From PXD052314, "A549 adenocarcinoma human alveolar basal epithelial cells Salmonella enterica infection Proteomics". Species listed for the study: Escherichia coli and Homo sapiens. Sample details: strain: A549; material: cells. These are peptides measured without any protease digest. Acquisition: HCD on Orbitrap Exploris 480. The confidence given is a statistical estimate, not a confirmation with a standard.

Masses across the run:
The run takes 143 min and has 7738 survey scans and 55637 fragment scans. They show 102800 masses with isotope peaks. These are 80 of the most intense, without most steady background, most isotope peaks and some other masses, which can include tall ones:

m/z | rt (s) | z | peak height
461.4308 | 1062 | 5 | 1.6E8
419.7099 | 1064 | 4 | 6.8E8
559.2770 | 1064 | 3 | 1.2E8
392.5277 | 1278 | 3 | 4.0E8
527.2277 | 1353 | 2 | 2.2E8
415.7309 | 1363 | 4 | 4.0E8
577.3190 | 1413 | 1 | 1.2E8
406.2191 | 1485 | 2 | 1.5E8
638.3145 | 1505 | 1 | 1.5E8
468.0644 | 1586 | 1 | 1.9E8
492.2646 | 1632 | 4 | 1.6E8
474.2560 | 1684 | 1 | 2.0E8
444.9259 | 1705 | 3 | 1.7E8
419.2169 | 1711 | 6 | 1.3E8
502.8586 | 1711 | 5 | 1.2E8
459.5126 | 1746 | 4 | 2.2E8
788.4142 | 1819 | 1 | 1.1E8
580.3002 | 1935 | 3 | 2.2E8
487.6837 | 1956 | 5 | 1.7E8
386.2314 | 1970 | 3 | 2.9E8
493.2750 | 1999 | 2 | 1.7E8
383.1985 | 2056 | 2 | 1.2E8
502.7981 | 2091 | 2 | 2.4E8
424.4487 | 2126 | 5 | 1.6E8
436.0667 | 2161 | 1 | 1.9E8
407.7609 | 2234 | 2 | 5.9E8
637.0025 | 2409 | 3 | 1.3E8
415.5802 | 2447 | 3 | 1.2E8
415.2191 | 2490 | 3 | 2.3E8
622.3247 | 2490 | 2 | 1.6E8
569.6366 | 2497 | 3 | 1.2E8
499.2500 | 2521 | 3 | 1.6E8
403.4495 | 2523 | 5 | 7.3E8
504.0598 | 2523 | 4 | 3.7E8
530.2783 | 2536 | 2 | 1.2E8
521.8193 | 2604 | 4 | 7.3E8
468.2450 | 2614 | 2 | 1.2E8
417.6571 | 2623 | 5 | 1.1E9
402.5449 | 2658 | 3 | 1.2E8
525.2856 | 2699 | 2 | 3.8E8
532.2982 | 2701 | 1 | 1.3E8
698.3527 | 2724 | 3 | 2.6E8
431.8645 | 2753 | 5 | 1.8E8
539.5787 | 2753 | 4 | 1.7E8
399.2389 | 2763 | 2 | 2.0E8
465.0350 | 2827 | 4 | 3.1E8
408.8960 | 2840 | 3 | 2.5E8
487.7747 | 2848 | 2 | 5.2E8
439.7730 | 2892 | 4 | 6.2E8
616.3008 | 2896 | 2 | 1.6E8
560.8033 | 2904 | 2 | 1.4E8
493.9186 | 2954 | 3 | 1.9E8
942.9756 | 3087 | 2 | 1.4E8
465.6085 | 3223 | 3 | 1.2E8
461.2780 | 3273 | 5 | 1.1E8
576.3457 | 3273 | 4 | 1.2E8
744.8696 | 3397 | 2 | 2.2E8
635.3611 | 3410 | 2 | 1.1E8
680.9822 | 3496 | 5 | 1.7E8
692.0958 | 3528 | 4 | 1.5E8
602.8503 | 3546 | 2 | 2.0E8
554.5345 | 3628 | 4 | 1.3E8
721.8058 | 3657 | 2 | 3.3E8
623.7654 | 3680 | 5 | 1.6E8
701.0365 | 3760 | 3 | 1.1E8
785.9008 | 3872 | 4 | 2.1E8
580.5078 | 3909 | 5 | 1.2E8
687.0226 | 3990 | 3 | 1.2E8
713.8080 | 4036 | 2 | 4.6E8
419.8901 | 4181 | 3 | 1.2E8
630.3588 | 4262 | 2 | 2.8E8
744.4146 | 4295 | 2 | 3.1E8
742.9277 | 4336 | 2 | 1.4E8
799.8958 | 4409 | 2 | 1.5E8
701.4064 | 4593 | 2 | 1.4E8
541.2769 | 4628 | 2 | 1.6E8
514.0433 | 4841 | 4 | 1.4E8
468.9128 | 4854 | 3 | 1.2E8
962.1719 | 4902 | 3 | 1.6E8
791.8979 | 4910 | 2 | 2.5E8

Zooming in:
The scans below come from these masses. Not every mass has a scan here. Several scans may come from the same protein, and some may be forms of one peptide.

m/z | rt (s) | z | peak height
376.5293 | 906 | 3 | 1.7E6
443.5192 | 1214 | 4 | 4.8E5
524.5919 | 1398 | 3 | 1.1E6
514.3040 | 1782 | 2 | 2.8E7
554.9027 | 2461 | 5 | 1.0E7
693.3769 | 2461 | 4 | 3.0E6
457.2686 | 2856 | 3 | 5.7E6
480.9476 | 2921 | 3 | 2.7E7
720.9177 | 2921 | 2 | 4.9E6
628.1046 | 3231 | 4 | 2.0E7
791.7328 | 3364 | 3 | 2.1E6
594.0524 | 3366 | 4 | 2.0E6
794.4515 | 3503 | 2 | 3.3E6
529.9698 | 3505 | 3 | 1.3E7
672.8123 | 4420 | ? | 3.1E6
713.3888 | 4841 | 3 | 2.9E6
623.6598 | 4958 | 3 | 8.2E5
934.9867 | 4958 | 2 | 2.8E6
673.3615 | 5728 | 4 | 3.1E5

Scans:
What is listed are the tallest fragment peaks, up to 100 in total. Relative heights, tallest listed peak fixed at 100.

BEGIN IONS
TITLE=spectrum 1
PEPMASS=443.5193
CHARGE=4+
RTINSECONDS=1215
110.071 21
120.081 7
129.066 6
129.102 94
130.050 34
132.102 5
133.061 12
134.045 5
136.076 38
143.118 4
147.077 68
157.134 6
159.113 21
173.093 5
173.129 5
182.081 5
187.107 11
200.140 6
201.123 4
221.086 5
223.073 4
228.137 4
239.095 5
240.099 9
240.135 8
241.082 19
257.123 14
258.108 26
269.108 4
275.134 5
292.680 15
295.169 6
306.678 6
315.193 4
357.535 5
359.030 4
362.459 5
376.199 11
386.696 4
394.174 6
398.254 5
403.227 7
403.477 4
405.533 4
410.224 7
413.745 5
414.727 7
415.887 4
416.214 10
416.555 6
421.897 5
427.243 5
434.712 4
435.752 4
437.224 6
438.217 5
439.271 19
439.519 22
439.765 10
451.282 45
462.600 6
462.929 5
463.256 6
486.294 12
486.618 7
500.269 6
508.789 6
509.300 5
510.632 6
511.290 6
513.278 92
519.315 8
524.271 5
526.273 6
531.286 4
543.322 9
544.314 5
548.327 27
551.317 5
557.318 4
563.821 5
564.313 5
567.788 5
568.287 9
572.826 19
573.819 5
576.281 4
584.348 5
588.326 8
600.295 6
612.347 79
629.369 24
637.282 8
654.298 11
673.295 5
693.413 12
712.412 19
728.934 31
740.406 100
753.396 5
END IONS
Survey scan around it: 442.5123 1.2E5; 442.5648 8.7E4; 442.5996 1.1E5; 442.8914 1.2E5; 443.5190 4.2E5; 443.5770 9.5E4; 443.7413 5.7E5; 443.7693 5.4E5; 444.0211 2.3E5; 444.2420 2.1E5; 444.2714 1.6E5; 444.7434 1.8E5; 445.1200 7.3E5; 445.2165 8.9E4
Putative IDs:
  KSVAKLQDERTVRKI (prob. 99%)
Protein: Proteasome subunit alpha type-7 (PSMA7, O14818) (or a close relative)
Peak identities: y1 at 132.102, y7 2+ at 451.282, y8 2+ at 508.789, y9 2+ at 572.826, y10 2+ at 629.369, y11 2+ at 693.413, y12 2+ at 728.934, y12 3+ at 486.294, y13 3+ at 519.315, y14 3+ at 548.327, b8 2+ at 435.752, b9 2+ at 500.269, y3-NH3 2+ at 200.140, y9-H2O 2+ at 563.821, y9-NH3 2+ at 564.313, b8-NH3 2+ at 427.243, p-NH3 4+ at 439.271, p-NH3 4+ iso1 at 439.519

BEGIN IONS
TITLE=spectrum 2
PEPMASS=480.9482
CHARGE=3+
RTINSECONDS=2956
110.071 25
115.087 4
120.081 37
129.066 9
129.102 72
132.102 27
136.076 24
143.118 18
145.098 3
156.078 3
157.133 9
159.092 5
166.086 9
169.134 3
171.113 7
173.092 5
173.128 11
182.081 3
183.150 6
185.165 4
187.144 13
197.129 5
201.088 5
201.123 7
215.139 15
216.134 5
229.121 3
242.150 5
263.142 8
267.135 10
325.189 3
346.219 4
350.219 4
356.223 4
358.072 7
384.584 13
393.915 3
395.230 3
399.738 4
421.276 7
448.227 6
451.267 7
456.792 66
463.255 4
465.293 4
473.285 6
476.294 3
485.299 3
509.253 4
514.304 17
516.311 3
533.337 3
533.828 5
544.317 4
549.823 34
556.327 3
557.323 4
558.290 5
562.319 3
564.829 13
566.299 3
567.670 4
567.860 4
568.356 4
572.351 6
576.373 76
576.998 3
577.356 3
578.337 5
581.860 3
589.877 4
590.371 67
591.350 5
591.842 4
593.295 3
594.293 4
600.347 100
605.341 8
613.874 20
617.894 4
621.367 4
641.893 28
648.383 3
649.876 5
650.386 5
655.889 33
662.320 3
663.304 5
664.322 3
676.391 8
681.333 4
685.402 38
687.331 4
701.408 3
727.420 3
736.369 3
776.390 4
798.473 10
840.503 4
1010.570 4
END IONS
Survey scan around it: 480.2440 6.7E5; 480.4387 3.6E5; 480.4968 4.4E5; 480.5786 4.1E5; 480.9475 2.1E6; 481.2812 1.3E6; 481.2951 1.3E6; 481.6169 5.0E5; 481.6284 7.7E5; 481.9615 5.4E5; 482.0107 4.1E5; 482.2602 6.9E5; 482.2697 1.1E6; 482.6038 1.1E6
Putative IDs:
  AGLTADARIVINRA (prob. 99%)
Protein: Proteasome subunit alpha type-7 (PSMA7, O14818)
Peak identities: y4 at 473.285, y5 at 572.351, y7 2+ at 421.276, y8 2+ at 456.792, y9 2+ at 514.304, y10 2+ at 549.823, y11 2+ at 600.347, y13 2+ at 685.402, b2 at 129.066, b3 at 242.150, b13 2+ at 676.391, y9-NH3 at 1010.570, y12-NH3 2+ at 648.383, b4-H2O at 325.189

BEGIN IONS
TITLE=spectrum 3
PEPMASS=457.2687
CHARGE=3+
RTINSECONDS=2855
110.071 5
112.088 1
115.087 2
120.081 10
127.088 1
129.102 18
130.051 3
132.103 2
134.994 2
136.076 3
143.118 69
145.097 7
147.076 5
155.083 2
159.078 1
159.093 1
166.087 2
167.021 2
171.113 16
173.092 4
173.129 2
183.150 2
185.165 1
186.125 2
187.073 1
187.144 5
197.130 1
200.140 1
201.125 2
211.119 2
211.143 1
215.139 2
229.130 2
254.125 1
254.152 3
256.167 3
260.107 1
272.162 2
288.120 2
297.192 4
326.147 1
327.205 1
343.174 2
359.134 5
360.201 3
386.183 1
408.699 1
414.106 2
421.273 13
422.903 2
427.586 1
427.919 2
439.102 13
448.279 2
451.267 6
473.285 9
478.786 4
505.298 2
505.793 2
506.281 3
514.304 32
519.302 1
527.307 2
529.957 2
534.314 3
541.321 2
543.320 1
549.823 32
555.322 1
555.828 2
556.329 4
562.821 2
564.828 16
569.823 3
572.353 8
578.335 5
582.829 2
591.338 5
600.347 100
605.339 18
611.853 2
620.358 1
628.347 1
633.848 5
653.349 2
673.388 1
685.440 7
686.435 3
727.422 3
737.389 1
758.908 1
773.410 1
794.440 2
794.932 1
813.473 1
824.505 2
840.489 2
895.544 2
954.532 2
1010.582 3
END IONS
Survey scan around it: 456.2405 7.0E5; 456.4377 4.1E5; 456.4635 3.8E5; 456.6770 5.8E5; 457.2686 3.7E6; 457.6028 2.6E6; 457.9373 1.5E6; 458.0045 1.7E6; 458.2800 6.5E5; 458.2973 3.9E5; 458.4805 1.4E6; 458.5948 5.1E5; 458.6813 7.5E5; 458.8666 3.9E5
Relative to scan 2, the neutral mass is about 71.04 Da lighter. Recurring here: scan 2's y4, y5, y7 2+, y9 2+, y10 2+ and y11 2+. Moved by the same mass: scan 2's b3 to 171.113 (b2 here).
Putative IDs:
  GLTADARIVINRA (prob. 98%)
Protein: Proteasome subunit alpha type-7 (PSMA7, O14818)
Peak identities: y3 at 360.201, y4 at 473.285, y5 at 572.353, y6 at 685.440, y7 2+ at 421.273, y9 2+ at 514.304, y10 2+ at 549.823, y11 2+ at 600.347, b2 at 171.113, b3 at 272.162, b10 at 1010.582, b10 2+ at 505.793, b11 2+ at 562.821, y2-NH3 at 229.130, y3-NH3 at 343.174, y5-NH3 at 555.322, y7-NH3 at 824.505, y8-NH3 at 895.544, y8-NH3 2+ at 448.279, y9-H2O 2+ at 505.298, y11-H2O 2+ at 591.338, b3-H2O at 254.152, a2 at 143.118, p-H2O 3+ at 451.267, internal-TA-CO at 145.097, internal-TA-H2O at 155.083, internal-AD-CO at 159.078, internal-TA at 173.092, internal-AD at 187.073, internal-LT-CO at 187.144, internal-LT-H2O at 197.130, internal-LT at 215.139, internal-TAD at 288.120, internal-VIN at 327.205, imm(R-NH3) at 112.088

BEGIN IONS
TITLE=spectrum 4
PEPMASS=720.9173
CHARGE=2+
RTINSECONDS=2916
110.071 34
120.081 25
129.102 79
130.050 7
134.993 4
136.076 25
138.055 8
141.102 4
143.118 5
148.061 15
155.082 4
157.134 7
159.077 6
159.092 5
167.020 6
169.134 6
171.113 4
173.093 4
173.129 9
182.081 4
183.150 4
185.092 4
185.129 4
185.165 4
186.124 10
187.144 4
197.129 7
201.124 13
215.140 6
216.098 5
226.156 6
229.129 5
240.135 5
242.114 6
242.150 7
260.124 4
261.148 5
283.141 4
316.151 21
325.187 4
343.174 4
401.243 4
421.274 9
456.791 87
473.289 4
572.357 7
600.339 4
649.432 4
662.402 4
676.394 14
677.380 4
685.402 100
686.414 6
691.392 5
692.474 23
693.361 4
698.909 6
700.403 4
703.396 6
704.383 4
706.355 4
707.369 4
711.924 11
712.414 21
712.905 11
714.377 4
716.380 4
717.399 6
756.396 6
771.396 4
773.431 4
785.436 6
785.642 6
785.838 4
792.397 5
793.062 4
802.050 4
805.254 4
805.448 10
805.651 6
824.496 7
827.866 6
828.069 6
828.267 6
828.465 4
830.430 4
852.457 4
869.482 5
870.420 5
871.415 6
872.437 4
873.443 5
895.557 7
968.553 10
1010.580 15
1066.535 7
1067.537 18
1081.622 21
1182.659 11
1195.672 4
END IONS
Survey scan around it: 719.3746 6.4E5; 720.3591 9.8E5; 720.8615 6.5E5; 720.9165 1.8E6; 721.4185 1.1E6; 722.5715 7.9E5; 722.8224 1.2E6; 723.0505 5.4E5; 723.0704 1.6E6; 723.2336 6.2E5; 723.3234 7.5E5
Same neutral mass as scan 2, in a different charge state. Shared peaks include scan 2's b3, b13 2+, y4, y5, y7 2+, y8 2+, y11 2+ and y13 2+.
Putative IDs:
  AGLTADARIVINRA (prob. 99%)
Protein: Proteasome subunit alpha type-7 (PSMA7, O14818)
Peak identities: y4 at 473.289, y5 at 572.357, y7 2+ at 421.274, y8 2+ at 456.791, y11 2+ at 600.339, y13 2+ at 685.402, b3 at 242.150, b8 at 756.396, b9 at 869.482, b10 at 968.553, b11 at 1081.622, b12 at 1195.672, b13 2+ at 676.394, y2-NH3 at 229.129, y3-NH3 at 343.174, y7-NH3 at 824.496, y8-NH3 at 895.557, y9-NH3 at 1010.580, y11-NH3 at 1182.659, b4-H2O at 325.187, b9-NH3 at 852.457, p-H2O 2+ at 711.924, p-NH3 2+ at 712.414

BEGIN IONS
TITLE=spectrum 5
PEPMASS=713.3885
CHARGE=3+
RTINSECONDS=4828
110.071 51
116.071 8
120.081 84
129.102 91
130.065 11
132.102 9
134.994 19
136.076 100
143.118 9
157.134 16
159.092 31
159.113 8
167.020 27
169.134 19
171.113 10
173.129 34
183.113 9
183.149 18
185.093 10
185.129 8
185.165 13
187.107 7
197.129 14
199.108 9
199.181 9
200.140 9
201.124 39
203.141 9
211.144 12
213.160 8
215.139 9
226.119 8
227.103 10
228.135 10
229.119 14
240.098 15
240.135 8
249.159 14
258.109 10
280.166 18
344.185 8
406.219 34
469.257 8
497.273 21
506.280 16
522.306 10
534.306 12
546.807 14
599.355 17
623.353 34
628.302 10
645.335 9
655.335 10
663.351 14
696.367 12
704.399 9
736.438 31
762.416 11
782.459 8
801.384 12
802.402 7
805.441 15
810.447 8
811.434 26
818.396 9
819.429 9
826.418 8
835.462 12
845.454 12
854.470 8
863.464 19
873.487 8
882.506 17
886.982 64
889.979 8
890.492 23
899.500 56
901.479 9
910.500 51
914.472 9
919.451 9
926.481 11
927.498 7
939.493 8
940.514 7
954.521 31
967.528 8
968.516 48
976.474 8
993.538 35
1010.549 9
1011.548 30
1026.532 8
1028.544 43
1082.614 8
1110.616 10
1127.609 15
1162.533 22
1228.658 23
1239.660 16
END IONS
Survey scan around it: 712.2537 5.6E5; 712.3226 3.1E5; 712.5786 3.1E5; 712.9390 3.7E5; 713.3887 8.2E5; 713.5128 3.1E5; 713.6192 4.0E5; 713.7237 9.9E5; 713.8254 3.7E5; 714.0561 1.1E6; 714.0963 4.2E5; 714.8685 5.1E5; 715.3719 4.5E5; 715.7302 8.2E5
Putative IDs:
  RLTVEDPVTVEYITRYIA (prob. 99%)
Protein: Proteasome subunit alpha type-7 (PSMA7, O14818)
Peak identities: y2 at 203.141, y4 at 522.306, y5 at 623.353, y6 at 736.438, y7 at 899.500, y8 at 1028.544, y9 at 1127.609, y10 at 1228.658, b5 at 599.355, b7 at 811.434, b7 2+ at 406.219, b8 at 910.500, b9 at 1011.548, b9 2+ at 506.280, b10 at 1110.616, b11 at 1239.660, b15 2+ at 886.982, b16 2+ at 968.516, y2-H2O at 185.129, y14-NH3 2+ at 826.418, y16-NH3 2+ at 926.481, b6-H2O at 696.367, b9-H2O at 993.538, b9-H2O 2+ at 497.273, b10-H2O 2+ at 546.807, a8 at 882.506, internal-PV-CO at 169.134, internal-TV-CO at 173.129, internal-TV-H2O at 183.113, internal-PV at 197.129, internal-TV at 201.124, internal-LT at 215.139, internal-VE at 229.119, internal-YITR at 534.306, imm(Y) at 136.076

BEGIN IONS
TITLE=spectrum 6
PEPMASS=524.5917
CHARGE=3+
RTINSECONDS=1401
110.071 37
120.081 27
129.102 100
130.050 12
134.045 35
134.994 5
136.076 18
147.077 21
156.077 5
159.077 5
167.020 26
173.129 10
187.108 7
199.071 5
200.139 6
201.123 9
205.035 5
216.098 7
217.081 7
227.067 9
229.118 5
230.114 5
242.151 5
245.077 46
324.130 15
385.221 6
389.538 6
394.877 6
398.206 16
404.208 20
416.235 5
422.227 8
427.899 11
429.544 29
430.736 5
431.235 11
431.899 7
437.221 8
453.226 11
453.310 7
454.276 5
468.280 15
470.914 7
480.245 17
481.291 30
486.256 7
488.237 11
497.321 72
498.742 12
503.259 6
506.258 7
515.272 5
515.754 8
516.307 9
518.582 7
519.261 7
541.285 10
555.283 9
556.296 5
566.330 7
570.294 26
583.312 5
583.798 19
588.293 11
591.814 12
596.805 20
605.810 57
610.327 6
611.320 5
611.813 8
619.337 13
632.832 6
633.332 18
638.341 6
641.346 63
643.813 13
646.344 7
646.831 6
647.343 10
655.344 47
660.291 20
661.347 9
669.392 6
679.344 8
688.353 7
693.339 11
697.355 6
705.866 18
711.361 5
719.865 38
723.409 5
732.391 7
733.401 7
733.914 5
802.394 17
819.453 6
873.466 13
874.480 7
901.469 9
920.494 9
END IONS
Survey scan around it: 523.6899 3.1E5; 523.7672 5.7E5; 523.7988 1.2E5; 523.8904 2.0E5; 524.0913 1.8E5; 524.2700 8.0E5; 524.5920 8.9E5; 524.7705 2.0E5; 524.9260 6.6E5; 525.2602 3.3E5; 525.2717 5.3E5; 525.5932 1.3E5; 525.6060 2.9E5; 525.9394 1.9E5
Putative IDs:
  RVECQSHRLTVED (prob. 99%)
Protein: Proteasome subunit alpha type-7 (PSMA7, O14818)
Peak identities: y1 at 134.045, y6 at 732.391, b3 at 385.221, b4 at 488.237, b8 2+ at 498.742, b9 2+ at 555.283, b10 2+ at 605.810, b11 2+ at 655.344, b12 2+ at 719.865, y2-H2O at 245.077, b2-NH3 2+ at 120.081, b10-H2O 2+ at 596.805, b11-H2O 2+ at 646.344, b11-NH3 2+ at 646.831, b12-NH3 2+ at 711.361, p-H2O 3+ at 518.582, imm(H) at 110.071

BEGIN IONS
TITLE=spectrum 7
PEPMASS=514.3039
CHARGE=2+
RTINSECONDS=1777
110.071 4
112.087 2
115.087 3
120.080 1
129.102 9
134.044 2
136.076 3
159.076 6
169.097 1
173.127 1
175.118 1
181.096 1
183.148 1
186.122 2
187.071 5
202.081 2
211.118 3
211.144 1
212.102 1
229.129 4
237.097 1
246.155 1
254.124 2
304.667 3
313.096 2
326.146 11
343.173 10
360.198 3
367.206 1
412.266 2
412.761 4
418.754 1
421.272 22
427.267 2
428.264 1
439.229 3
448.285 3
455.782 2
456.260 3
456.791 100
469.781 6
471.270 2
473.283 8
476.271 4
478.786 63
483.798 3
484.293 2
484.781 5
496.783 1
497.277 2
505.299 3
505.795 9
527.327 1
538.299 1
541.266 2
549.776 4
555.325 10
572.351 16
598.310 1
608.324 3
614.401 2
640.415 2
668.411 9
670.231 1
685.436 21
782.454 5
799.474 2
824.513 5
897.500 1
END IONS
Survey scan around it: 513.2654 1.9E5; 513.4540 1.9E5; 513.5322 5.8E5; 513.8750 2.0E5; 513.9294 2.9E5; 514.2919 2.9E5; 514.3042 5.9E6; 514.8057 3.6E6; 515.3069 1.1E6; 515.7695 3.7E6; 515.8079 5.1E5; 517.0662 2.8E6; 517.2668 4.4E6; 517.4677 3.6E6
Compared with scan 3, this peptide measures about 342.19 Da lighter. The peaks in common include that scan's y3, y4, y5, y6 and y7 2+.
Putative IDs:
  DARIVINRA (prob. 99%)
Protein: Proteasome subunit alpha type-7 (PSMA7, O14818)
Peak identities: y2 at 246.155, y3 at 360.198, y4 at 473.283, y5 at 572.351, y6 at 685.436, y7 2+ at 421.272, y8 2+ at 456.791, b2 at 187.071, b3 at 343.173, b4 at 456.260, b5 at 555.325, b6 at 668.411, b7 at 782.454, b8 2+ at 469.781, y2-NH3 at 229.129, y7-NH3 at 824.513, y7-NH3 2+ at 412.761, b3-NH3 at 326.146, b4-NH3 at 439.229, b5-NH3 at 538.299, a2 at 159.076, a4 at 428.264, a5 at 527.327, a6 at 640.415, p-H2O 2+ at 505.299, p-NH3 2+ at 505.795, imm(R-NH3) at 112.087

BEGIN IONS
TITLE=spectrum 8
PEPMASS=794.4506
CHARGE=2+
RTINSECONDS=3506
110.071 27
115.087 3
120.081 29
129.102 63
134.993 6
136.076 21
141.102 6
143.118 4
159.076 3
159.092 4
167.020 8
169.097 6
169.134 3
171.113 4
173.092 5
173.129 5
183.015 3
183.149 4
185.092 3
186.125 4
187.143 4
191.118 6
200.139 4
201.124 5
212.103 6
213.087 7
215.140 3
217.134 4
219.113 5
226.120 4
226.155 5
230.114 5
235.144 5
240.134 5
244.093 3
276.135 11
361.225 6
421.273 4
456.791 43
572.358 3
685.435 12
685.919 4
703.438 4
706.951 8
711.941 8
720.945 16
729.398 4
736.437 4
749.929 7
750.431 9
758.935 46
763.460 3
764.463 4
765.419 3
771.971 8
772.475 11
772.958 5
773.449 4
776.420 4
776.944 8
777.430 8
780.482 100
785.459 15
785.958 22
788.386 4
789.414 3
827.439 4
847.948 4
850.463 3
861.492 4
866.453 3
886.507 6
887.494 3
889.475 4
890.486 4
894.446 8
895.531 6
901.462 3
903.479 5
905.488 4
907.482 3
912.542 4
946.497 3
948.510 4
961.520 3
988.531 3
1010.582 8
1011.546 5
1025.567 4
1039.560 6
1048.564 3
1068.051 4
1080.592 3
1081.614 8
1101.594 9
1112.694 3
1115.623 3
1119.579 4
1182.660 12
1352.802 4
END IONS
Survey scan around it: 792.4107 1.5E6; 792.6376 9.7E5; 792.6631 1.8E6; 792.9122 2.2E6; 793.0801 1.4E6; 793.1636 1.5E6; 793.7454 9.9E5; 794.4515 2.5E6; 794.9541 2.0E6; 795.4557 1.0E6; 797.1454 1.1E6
Against scan 2, this peptide measures about 147.06 Da heavier. The peaks in common include that scan's y5, y7 2+ and y8 2+. Shifted by that mass, divided by the ion's charge: scan 2's b2 to 276.135 (b3 here), b13 2+ to 749.929 (b14 2+ here).
Putative IDs:
  FAGLTADARIVINRA (prob. 99%)
Protein: Proteasome subunit alpha type-7 (PSMA7, O14818)
Peak identities: y5 at 572.358, y6 at 685.435, y7 2+ at 421.273, y8 2+ at 456.791, b2 at 219.113, b3 at 276.135, b11 at 1115.623, b14 2+ at 749.929, y9-NH3 at 1010.582, y10-NH3 at 1081.614, y11-NH3 at 1182.660, a2 at 191.118, imm(F) at 120.081, b14 2+ iso1 at 750.431

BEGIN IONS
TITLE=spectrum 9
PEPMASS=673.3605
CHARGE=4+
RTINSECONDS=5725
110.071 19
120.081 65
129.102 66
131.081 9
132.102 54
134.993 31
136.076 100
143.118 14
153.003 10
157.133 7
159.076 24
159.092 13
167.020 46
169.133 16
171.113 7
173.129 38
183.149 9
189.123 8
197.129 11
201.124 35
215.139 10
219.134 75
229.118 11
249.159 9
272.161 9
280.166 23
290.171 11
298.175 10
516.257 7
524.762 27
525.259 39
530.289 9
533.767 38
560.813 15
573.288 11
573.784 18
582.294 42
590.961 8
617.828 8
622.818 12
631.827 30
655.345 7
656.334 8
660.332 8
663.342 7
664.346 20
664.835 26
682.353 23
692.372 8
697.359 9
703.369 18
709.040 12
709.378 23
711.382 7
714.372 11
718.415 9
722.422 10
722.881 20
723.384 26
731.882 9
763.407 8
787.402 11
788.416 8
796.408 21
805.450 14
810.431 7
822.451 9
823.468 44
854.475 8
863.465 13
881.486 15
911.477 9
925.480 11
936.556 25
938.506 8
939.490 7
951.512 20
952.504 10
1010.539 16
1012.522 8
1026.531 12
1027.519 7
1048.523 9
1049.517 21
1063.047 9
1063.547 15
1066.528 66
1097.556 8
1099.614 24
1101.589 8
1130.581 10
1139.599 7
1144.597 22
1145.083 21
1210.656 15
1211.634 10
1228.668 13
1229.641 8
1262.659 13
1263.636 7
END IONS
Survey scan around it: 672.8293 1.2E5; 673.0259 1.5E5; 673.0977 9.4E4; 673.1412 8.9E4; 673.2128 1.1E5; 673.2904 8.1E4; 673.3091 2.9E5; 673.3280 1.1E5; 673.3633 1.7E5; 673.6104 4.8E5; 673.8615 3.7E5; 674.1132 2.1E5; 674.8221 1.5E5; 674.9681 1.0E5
Putative IDs:
  QSHRLTVEDPVTVEYITRYIASL (prob. 99%)
Protein: Proteasome subunit alpha type-7 (PSMA7, O14818)
Peak identities: y1 at 132.102, y2 at 219.134, y3 at 290.171, y6 at 722.422, y7 at 823.468, y8 at 936.556, y9 at 1099.614, y10 at 1228.668, b6 at 723.384, b7 at 822.451, b8 at 951.512, b9 at 1066.528, b9 2+ at 533.767, b10 2+ at 582.294, b11 at 1262.659, b11 2+ at 631.827, b12 2+ at 682.353, b13 2+ at 731.882, b14 2+ at 796.408, b18 2+ at 1063.047, b18 3+ at 709.040, b19 2+ at 1144.597, y2-H2O at 201.124, y3-H2O at 272.161, y7-H2O at 805.450, y10-H2O at 1210.656, y10-NH3 at 1211.634, y18-NH3 2+ at 1026.531, y21-NH3 2+ at 1229.641, b9-H2O at 1048.523, b9-H2O 2+ at 524.762, b9-NH3 2+ at 525.259, b10-H2O 2+ at 573.288, b10-NH3 2+ at 573.784, b11-H2O 2+ at 622.818, b13-H2O 2+ at 722.881, b14-H2O 2+ at 787.402, b16-H2O 2+ at 925.480, internal-AS-CO at 131.081, internal-AS at 159.076, internal-PV-CO at 169.133, internal-PV at 197.129, internal-LT at 215.139, internal-VE at 229.118, internal-PVT-H2O at 280.166, internal-PVT at 298.175, imm(H) at 110.071, imm(Y) at 136.076, b18 3+ iso1 at 709.378, b18 2+ iso1 at 1063.547

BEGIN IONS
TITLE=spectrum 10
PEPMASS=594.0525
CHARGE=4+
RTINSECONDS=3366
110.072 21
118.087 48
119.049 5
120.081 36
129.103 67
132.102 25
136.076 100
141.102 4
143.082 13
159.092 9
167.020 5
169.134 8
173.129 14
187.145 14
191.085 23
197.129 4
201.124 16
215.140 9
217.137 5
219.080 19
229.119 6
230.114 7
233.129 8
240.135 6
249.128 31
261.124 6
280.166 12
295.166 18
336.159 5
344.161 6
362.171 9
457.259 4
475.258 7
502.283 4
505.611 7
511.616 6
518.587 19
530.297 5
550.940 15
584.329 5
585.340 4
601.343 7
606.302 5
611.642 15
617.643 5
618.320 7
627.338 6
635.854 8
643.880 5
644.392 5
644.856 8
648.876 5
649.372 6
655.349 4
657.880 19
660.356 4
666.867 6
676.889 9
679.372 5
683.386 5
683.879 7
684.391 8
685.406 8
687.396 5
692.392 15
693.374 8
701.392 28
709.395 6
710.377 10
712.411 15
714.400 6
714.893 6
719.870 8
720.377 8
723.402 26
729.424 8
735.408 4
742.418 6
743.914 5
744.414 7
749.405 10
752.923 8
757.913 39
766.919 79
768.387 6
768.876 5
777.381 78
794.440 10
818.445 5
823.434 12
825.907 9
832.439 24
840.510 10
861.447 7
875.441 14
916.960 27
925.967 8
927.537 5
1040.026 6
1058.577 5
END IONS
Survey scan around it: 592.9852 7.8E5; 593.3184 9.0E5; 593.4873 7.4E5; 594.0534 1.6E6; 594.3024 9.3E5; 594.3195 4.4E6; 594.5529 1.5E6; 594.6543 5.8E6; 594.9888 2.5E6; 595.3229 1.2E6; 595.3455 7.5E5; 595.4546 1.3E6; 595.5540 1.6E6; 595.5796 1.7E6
Putative IDs:
  RVECQSHRLTVEDPVTVEYI (prob. 90%)
Protein: Proteasome subunit alpha type-7 (PSMA7, O14818)
Peak identities: y1 at 132.102, y2 at 295.166, y6 at 723.402, b11 2+ at 655.349, b12 2+ at 719.870, b13 2+ at 777.381, b13 3+ at 518.587, b14 2+ at 825.907, b14 3+ at 550.940, b15 2+ at 875.441, b16 2+ at 925.967, b16 3+ at 617.643, b18 2+ at 1040.026, b2-NH3 2+ at 120.081, b13-NH3 2+ at 768.876, b16-H2O 2+ at 916.960, imm(H) at 110.072, imm(Y) at 136.076, b12 2+ iso1 at 720.377

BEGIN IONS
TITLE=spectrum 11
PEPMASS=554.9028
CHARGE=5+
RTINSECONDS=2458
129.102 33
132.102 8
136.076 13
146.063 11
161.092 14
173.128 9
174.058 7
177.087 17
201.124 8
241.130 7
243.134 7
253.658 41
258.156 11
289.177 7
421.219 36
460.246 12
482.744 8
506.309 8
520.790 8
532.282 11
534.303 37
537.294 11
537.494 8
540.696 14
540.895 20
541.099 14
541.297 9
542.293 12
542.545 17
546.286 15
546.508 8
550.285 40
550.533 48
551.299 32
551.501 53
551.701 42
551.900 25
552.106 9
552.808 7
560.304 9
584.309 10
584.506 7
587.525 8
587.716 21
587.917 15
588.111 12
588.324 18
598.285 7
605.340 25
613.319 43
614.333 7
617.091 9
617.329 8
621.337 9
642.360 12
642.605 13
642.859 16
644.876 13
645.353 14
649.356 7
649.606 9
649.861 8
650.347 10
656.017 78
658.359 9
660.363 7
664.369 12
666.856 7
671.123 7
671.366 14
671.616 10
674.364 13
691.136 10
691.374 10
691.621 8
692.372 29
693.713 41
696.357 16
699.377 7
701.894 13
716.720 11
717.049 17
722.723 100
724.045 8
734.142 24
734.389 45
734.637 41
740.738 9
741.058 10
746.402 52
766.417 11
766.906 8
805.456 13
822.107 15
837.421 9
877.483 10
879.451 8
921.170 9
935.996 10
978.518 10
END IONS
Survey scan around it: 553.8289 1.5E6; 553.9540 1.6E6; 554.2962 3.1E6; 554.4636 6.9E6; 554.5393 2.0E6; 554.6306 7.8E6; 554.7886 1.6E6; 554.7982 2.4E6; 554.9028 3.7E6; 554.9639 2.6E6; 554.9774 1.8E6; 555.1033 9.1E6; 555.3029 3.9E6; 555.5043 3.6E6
Putative IDs:
  TRYIASLKQRYTQSNGRRPFGISA (prob. 90%)
Protein: Proteasome subunit alpha type-7 (PSMA7, O14818)
Peak identities: y2 at 177.087, y16 3+ at 613.319, y17 3+ at 656.017, y18 3+ at 693.713, y19 3+ at 722.723, y20 3+ at 746.402, b2 at 258.156, b3 at 421.219, b4 at 534.303, b5 at 605.340, b6 at 692.372, b7 at 805.456, b13 3+ at 537.294, b2-NH3 at 241.130, b6-H2O at 674.364, a4 at 506.309, p-H2O 5+ at 551.299, p-NH3 5+ at 551.501, imm(Y) at 136.076, p-NH3 5+ iso1 at 551.701, p-NH3 5+ iso2 at 551.900, p-NH3 5+ iso3 at 552.106

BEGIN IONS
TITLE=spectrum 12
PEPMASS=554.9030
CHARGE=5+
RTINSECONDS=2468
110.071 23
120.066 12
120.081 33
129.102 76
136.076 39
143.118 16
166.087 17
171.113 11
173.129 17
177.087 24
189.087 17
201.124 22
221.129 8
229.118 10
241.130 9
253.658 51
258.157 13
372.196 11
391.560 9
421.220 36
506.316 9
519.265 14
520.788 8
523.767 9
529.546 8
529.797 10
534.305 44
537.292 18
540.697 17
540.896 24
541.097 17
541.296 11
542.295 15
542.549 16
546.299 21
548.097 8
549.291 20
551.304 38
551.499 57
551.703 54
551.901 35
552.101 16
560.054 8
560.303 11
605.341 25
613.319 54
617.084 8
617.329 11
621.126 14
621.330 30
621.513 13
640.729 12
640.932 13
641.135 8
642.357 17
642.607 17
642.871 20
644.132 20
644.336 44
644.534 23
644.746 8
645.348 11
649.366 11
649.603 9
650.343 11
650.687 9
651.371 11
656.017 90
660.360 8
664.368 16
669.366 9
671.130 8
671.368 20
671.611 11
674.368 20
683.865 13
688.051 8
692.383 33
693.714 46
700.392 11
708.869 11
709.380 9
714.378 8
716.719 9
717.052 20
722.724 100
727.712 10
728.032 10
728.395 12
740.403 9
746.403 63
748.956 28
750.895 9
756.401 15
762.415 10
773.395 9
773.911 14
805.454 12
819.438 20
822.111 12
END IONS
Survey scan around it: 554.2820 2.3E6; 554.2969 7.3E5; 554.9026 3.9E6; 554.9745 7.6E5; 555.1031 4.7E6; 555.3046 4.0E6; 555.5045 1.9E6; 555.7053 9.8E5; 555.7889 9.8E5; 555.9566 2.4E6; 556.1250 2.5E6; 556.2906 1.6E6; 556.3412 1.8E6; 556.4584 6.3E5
The same precursor as scan 11 and at about the same time. Shared peaks include scan 11's b5, b7, y2, y16 3+, y17 3+, y18 3+, y19 3+ and y20 3+.
Putative IDs:
  TRYIASLKQRYTQSNGRRPFGISA (prob. 90%)
Protein: Proteasome subunit alpha type-7 (PSMA7, O14818)
Peak identities: y2 at 177.087, y16 3+ at 613.319, y17 3+ at 656.017, y18 3+ at 693.714, y19 3+ at 722.724, y20 3+ at 746.403, b2 at 258.157, b3 at 421.220, b4 at 534.305, b5 at 605.341, b7 at 805.454, b2-NH3 at 241.130, b6-H2O at 674.368, p-H2O 5+ at 551.304, p-NH3 5+ at 551.499, imm(F) at 120.081, imm(Y) at 136.076, p-NH3 5+ iso1 at 551.703, p-NH3 5+ iso2 at 551.901, p-NH3 5+ iso3 at 552.101

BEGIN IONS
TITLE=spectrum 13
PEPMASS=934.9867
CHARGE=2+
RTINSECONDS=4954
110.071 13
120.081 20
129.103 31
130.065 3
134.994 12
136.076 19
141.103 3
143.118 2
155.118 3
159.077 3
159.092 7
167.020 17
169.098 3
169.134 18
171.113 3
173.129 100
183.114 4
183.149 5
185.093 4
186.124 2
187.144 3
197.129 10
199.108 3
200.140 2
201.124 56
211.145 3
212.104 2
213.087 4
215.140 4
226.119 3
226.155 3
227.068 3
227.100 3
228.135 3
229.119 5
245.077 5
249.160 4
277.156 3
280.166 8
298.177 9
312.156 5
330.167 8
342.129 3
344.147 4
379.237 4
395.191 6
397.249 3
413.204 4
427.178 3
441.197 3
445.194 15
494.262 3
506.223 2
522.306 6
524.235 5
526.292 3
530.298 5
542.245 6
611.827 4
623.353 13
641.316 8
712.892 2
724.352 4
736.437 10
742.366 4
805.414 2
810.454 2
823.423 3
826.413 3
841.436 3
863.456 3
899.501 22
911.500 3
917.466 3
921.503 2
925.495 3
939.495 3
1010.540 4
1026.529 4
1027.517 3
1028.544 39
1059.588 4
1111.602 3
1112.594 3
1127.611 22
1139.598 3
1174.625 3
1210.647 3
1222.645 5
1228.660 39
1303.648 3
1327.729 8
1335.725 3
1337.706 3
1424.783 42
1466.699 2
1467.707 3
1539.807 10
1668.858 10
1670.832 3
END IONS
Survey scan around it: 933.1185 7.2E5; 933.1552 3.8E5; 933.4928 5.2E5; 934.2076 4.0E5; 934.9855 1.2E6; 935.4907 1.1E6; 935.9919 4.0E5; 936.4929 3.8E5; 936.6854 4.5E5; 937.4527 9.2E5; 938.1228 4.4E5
Against scan 5, this peptide measures about 269.18 Da lighter. Recurring here: scan 5's y4, y5, y6, y7, y8, y9 and y10. Moved by the same mass: scan 5's b5 to 330.167 (b3 here), b7 to 542.245 (b5 here), b8 to 641.316 (b6 here), b9 to 742.366 (b7 here), b10 to 841.436 (b8 here).
Putative IDs:
  TVEDPVTVEYITRYIA (prob. 99%)
Protein: Proteasome subunit alpha type-7 (PSMA7, O14818)
Peak identities: y4 at 522.306, y5 at 623.353, y6 at 736.437, y7 at 899.501, y8 at 1028.544, y9 at 1127.611, y10 at 1228.660, y11 at 1327.729, y12 at 1424.783, y12 2+ at 712.892, y13 at 1539.807, y14 at 1668.858, b2 at 201.124, b3 at 330.167, b4 at 445.194, b5 at 542.245, b6 at 641.316, b7 at 742.366, b8 at 841.436, y8-H2O at 1010.540, y10-H2O at 1210.647, y14-NH3 2+ at 826.413, b2-H2O at 183.114, b3-H2O at 312.156, b5-H2O at 524.235, b7-H2O at 724.352, b8-H2O at 823.423, a2 at 173.129, internal-PV-CO at 169.134, internal-DP-CO at 185.093, internal-IT-CO at 187.144, internal-PV at 197.129, internal-DP at 213.087, internal-IT at 215.140, internal-ED-H2O at 227.068, internal-VE at 229.119, internal-ED at 245.077, internal-YI-CO at 249.160, internal-YI at 277.156, internal-PVT-H2O at 280.166, internal-PVT at 298.177, internal-EDP at 342.129, internal-VED at 344.147, internal-DPVT at 413.204, internal-VEDP at 441.197, internal-PVTVE at 526.292, imm(Y) at 136.076

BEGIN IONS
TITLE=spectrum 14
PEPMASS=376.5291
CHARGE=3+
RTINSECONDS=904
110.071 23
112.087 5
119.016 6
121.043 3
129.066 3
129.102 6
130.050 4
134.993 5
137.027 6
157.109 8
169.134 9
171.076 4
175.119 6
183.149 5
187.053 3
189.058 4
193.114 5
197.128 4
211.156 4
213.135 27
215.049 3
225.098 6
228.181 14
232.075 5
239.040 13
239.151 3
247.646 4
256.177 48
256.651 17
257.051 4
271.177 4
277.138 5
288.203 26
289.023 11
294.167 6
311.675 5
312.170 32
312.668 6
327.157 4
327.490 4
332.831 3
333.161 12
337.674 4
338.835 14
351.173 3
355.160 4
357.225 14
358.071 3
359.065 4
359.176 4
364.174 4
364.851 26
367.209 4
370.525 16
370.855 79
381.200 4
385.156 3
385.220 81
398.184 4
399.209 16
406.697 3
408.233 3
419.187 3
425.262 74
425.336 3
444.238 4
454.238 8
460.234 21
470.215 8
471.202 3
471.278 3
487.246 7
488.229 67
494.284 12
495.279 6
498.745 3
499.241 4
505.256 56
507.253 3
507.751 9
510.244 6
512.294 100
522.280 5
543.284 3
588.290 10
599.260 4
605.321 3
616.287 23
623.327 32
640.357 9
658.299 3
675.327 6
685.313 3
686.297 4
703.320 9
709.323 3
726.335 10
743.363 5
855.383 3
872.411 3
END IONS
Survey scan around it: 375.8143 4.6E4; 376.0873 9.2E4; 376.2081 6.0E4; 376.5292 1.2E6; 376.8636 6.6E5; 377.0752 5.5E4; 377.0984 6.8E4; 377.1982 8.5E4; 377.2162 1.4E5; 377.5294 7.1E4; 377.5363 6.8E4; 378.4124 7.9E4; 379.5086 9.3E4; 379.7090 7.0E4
Against scan 6, the neutral mass is about 444.19 Da lighter. Shared peaks include that scan's b3, b4 and b8 2+. Moved by the same mass: that scan's y6 to 288.203 (y2 here).
Putative IDs:
  RVECQSHRL (prob. 99%)
Protein: Proteasome subunit alpha type-7 (PSMA7, O14818)
Peak identities: y2 at 288.203, y3 at 425.262, y3 2+ at 213.135, y4 at 512.294, y4 2+ at 256.651, y5 at 640.357, y6 at 743.363, y7 at 872.411, b2 at 256.177, b3 at 385.220, b3 2+ at 193.114, b4 at 488.229, b5 at 616.287, b6 at 703.320, b8 2+ at 498.745, y2-NH3 at 271.177, y3-NH3 at 408.233, y4-H2O at 494.284, y4-H2O 2+ at 247.646, y5-NH3 at 623.327, y5-H2O 2+ at 311.675, y5-NH3 2+ at 312.170, y6-NH3 at 726.335, y7-NH3 at 855.383, b2-NH3 at 239.151, b3-H2O at 367.209, b4-H2O at 470.215, b4-NH3 at 471.202, b5-NH3 at 599.260, b6-H2O at 685.313, b6-NH3 at 686.297, a2 at 228.181, a3 at 357.225, a4 at 460.234, a5 at 588.290, a6 at 675.327, p-H2O 3+ at 370.525, p-NH3 3+ at 370.855, internal-SH at 225.098, internal-CQ at 232.075, internal-HR at 294.167, internal-SHR at 381.200, imm(H) at 110.071, imm(R-NH3) at 112.087

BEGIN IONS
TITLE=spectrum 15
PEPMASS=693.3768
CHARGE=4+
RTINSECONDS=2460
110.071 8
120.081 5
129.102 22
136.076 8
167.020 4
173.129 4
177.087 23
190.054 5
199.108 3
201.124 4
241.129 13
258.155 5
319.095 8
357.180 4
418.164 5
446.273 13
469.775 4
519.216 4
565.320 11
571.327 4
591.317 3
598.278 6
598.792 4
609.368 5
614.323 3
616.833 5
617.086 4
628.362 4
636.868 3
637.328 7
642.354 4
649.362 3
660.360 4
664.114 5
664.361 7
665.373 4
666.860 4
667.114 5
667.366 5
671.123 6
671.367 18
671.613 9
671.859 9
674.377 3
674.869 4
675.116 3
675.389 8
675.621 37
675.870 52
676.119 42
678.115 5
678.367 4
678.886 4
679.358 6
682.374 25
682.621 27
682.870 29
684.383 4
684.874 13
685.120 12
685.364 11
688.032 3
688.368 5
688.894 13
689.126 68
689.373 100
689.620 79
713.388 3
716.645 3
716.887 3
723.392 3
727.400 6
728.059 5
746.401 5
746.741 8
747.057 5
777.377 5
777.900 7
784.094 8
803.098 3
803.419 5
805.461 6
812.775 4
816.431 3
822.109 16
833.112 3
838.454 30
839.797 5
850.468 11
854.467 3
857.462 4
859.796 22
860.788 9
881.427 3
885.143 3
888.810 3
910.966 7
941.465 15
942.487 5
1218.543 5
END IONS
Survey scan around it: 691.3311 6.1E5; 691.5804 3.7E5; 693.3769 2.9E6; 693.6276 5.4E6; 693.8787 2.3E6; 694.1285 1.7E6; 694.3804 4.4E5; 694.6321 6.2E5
The same neutral mass as scan 11, at another charge and at about the same time. The peaks in common include that scan's b2, b7, y2 and y20 3+.
Putative IDs:
  TRYIASLKQRYTQSNGRRPFGISA (prob. 90%)
Protein: Proteasome subunit alpha type-7 (PSMA7, O14818)
Peak identities: y2 at 177.087, y6 at 591.317, y20 3+ at 746.401, y21 3+ at 784.094, y22 3+ at 838.454, b2 at 258.155, b7 at 805.461, b10 2+ at 609.368, b18 3+ at 727.400, y16-NH3 2+ at 910.966, b2-NH3 at 241.129, b11-NH3 2+ at 682.374, p-NH3 4+ at 689.126, imm(F) at 120.081, imm(Y) at 136.076, b11-NH3 2+ iso1 at 682.870, p-NH3 4+ iso1 at 689.373, p-NH3 4+ iso2 at 689.620, y20 3+ iso1 at 746.741

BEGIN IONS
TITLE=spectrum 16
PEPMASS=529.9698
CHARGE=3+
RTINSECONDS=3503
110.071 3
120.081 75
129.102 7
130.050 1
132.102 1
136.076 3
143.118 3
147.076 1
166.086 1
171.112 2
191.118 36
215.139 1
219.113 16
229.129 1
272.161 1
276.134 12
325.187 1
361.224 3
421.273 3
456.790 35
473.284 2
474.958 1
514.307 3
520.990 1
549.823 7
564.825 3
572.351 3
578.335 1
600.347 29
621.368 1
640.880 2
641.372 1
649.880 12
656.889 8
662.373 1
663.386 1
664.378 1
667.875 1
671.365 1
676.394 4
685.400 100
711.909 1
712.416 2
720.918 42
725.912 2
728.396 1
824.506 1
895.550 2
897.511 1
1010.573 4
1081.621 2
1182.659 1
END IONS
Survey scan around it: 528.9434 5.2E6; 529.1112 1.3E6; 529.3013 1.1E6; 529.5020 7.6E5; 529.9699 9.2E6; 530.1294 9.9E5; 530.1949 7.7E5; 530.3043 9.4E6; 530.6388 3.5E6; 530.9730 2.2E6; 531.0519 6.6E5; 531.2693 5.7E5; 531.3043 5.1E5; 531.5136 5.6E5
Same neutral mass as scan 8, at another charge and at about the same time. Shared peaks include scan 8's b2, b3, y5, y7 2+ and y8 2+.
Putative IDs:
  FAGLTADARIVINRA (prob. 99%)
Protein: Proteasome subunit alpha type-7 (PSMA7, O14818)
Peak identities: y4 at 473.284, y5 at 572.351, y7 2+ at 421.273, y8 2+ at 456.790, y9 2+ at 514.307, y10 2+ at 549.823, y11 2+ at 600.347, y12 2+ at 656.889, y13 2+ at 685.400, y14 2+ at 720.918, b2 at 219.113, b3 at 276.134, y2-NH3 at 229.129, y7-NH3 at 824.506, y8-NH3 at 895.550, y9-NH3 at 1010.573, y10-NH3 at 1081.621, y11-NH3 at 1182.659, y13-H2O 2+ at 676.394, y14-H2O 2+ at 711.909, a2 at 191.118, internal-GL-CO at 143.118, internal-GL at 171.112, internal-LT at 215.139, internal-GLT at 272.161, imm(F) at 120.081, y14-H2O 2+ iso1 at 712.416

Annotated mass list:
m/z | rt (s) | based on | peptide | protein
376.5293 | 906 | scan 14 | RVECQSHRL | PSMA7
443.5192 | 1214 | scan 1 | KSVAKLQDERTVRKI | PSMA7 (or a close relative)
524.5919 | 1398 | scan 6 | RVECQSHRLTVED | PSMA7
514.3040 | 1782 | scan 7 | DARIVINRA | PSMA7
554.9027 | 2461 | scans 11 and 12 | TRYIASLKQRYTQSNGRRPFGISA | PSMA7
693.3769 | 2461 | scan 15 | TRYIASLKQRYTQSNGRRPFGISA | PSMA7
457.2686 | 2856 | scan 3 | GLTADARIVINRA | PSMA7
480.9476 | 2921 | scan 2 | AGLTADARIVINRA | PSMA7
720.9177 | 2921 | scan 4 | AGLTADARIVINRA | PSMA7
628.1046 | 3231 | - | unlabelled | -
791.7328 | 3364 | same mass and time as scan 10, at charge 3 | RVECQSHRLTVEDPVTVEYI | PSMA7
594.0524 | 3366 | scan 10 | RVECQSHRLTVEDPVTVEYI | PSMA7
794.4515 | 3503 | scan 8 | FAGLTADARIVINRA | PSMA7
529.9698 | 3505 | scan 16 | FAGLTADARIVINRA | PSMA7
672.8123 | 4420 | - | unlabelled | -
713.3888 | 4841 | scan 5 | RLTVEDPVTVEYITRYIA | PSMA7
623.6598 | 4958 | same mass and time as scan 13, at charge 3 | TVEDPVTVEYITRYIA | PSMA7
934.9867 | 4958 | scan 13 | TVEDPVTVEYITRYIA | PSMA7
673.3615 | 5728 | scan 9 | QSHRLTVEDPVTVEYITRYIASL | PSMA7

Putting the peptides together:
- Scans 1, 2, 3, 4, 5, 6, 7, 8, 9, 10, 11, 12, 13, 14, 15 and 16: 12 peptides of Proteasome subunit alpha type-7 (PSMA7, O14818). These scans cover residues 48-62 and 73-131 of its 248 residues. 1 of the peptides could also come from a close relative.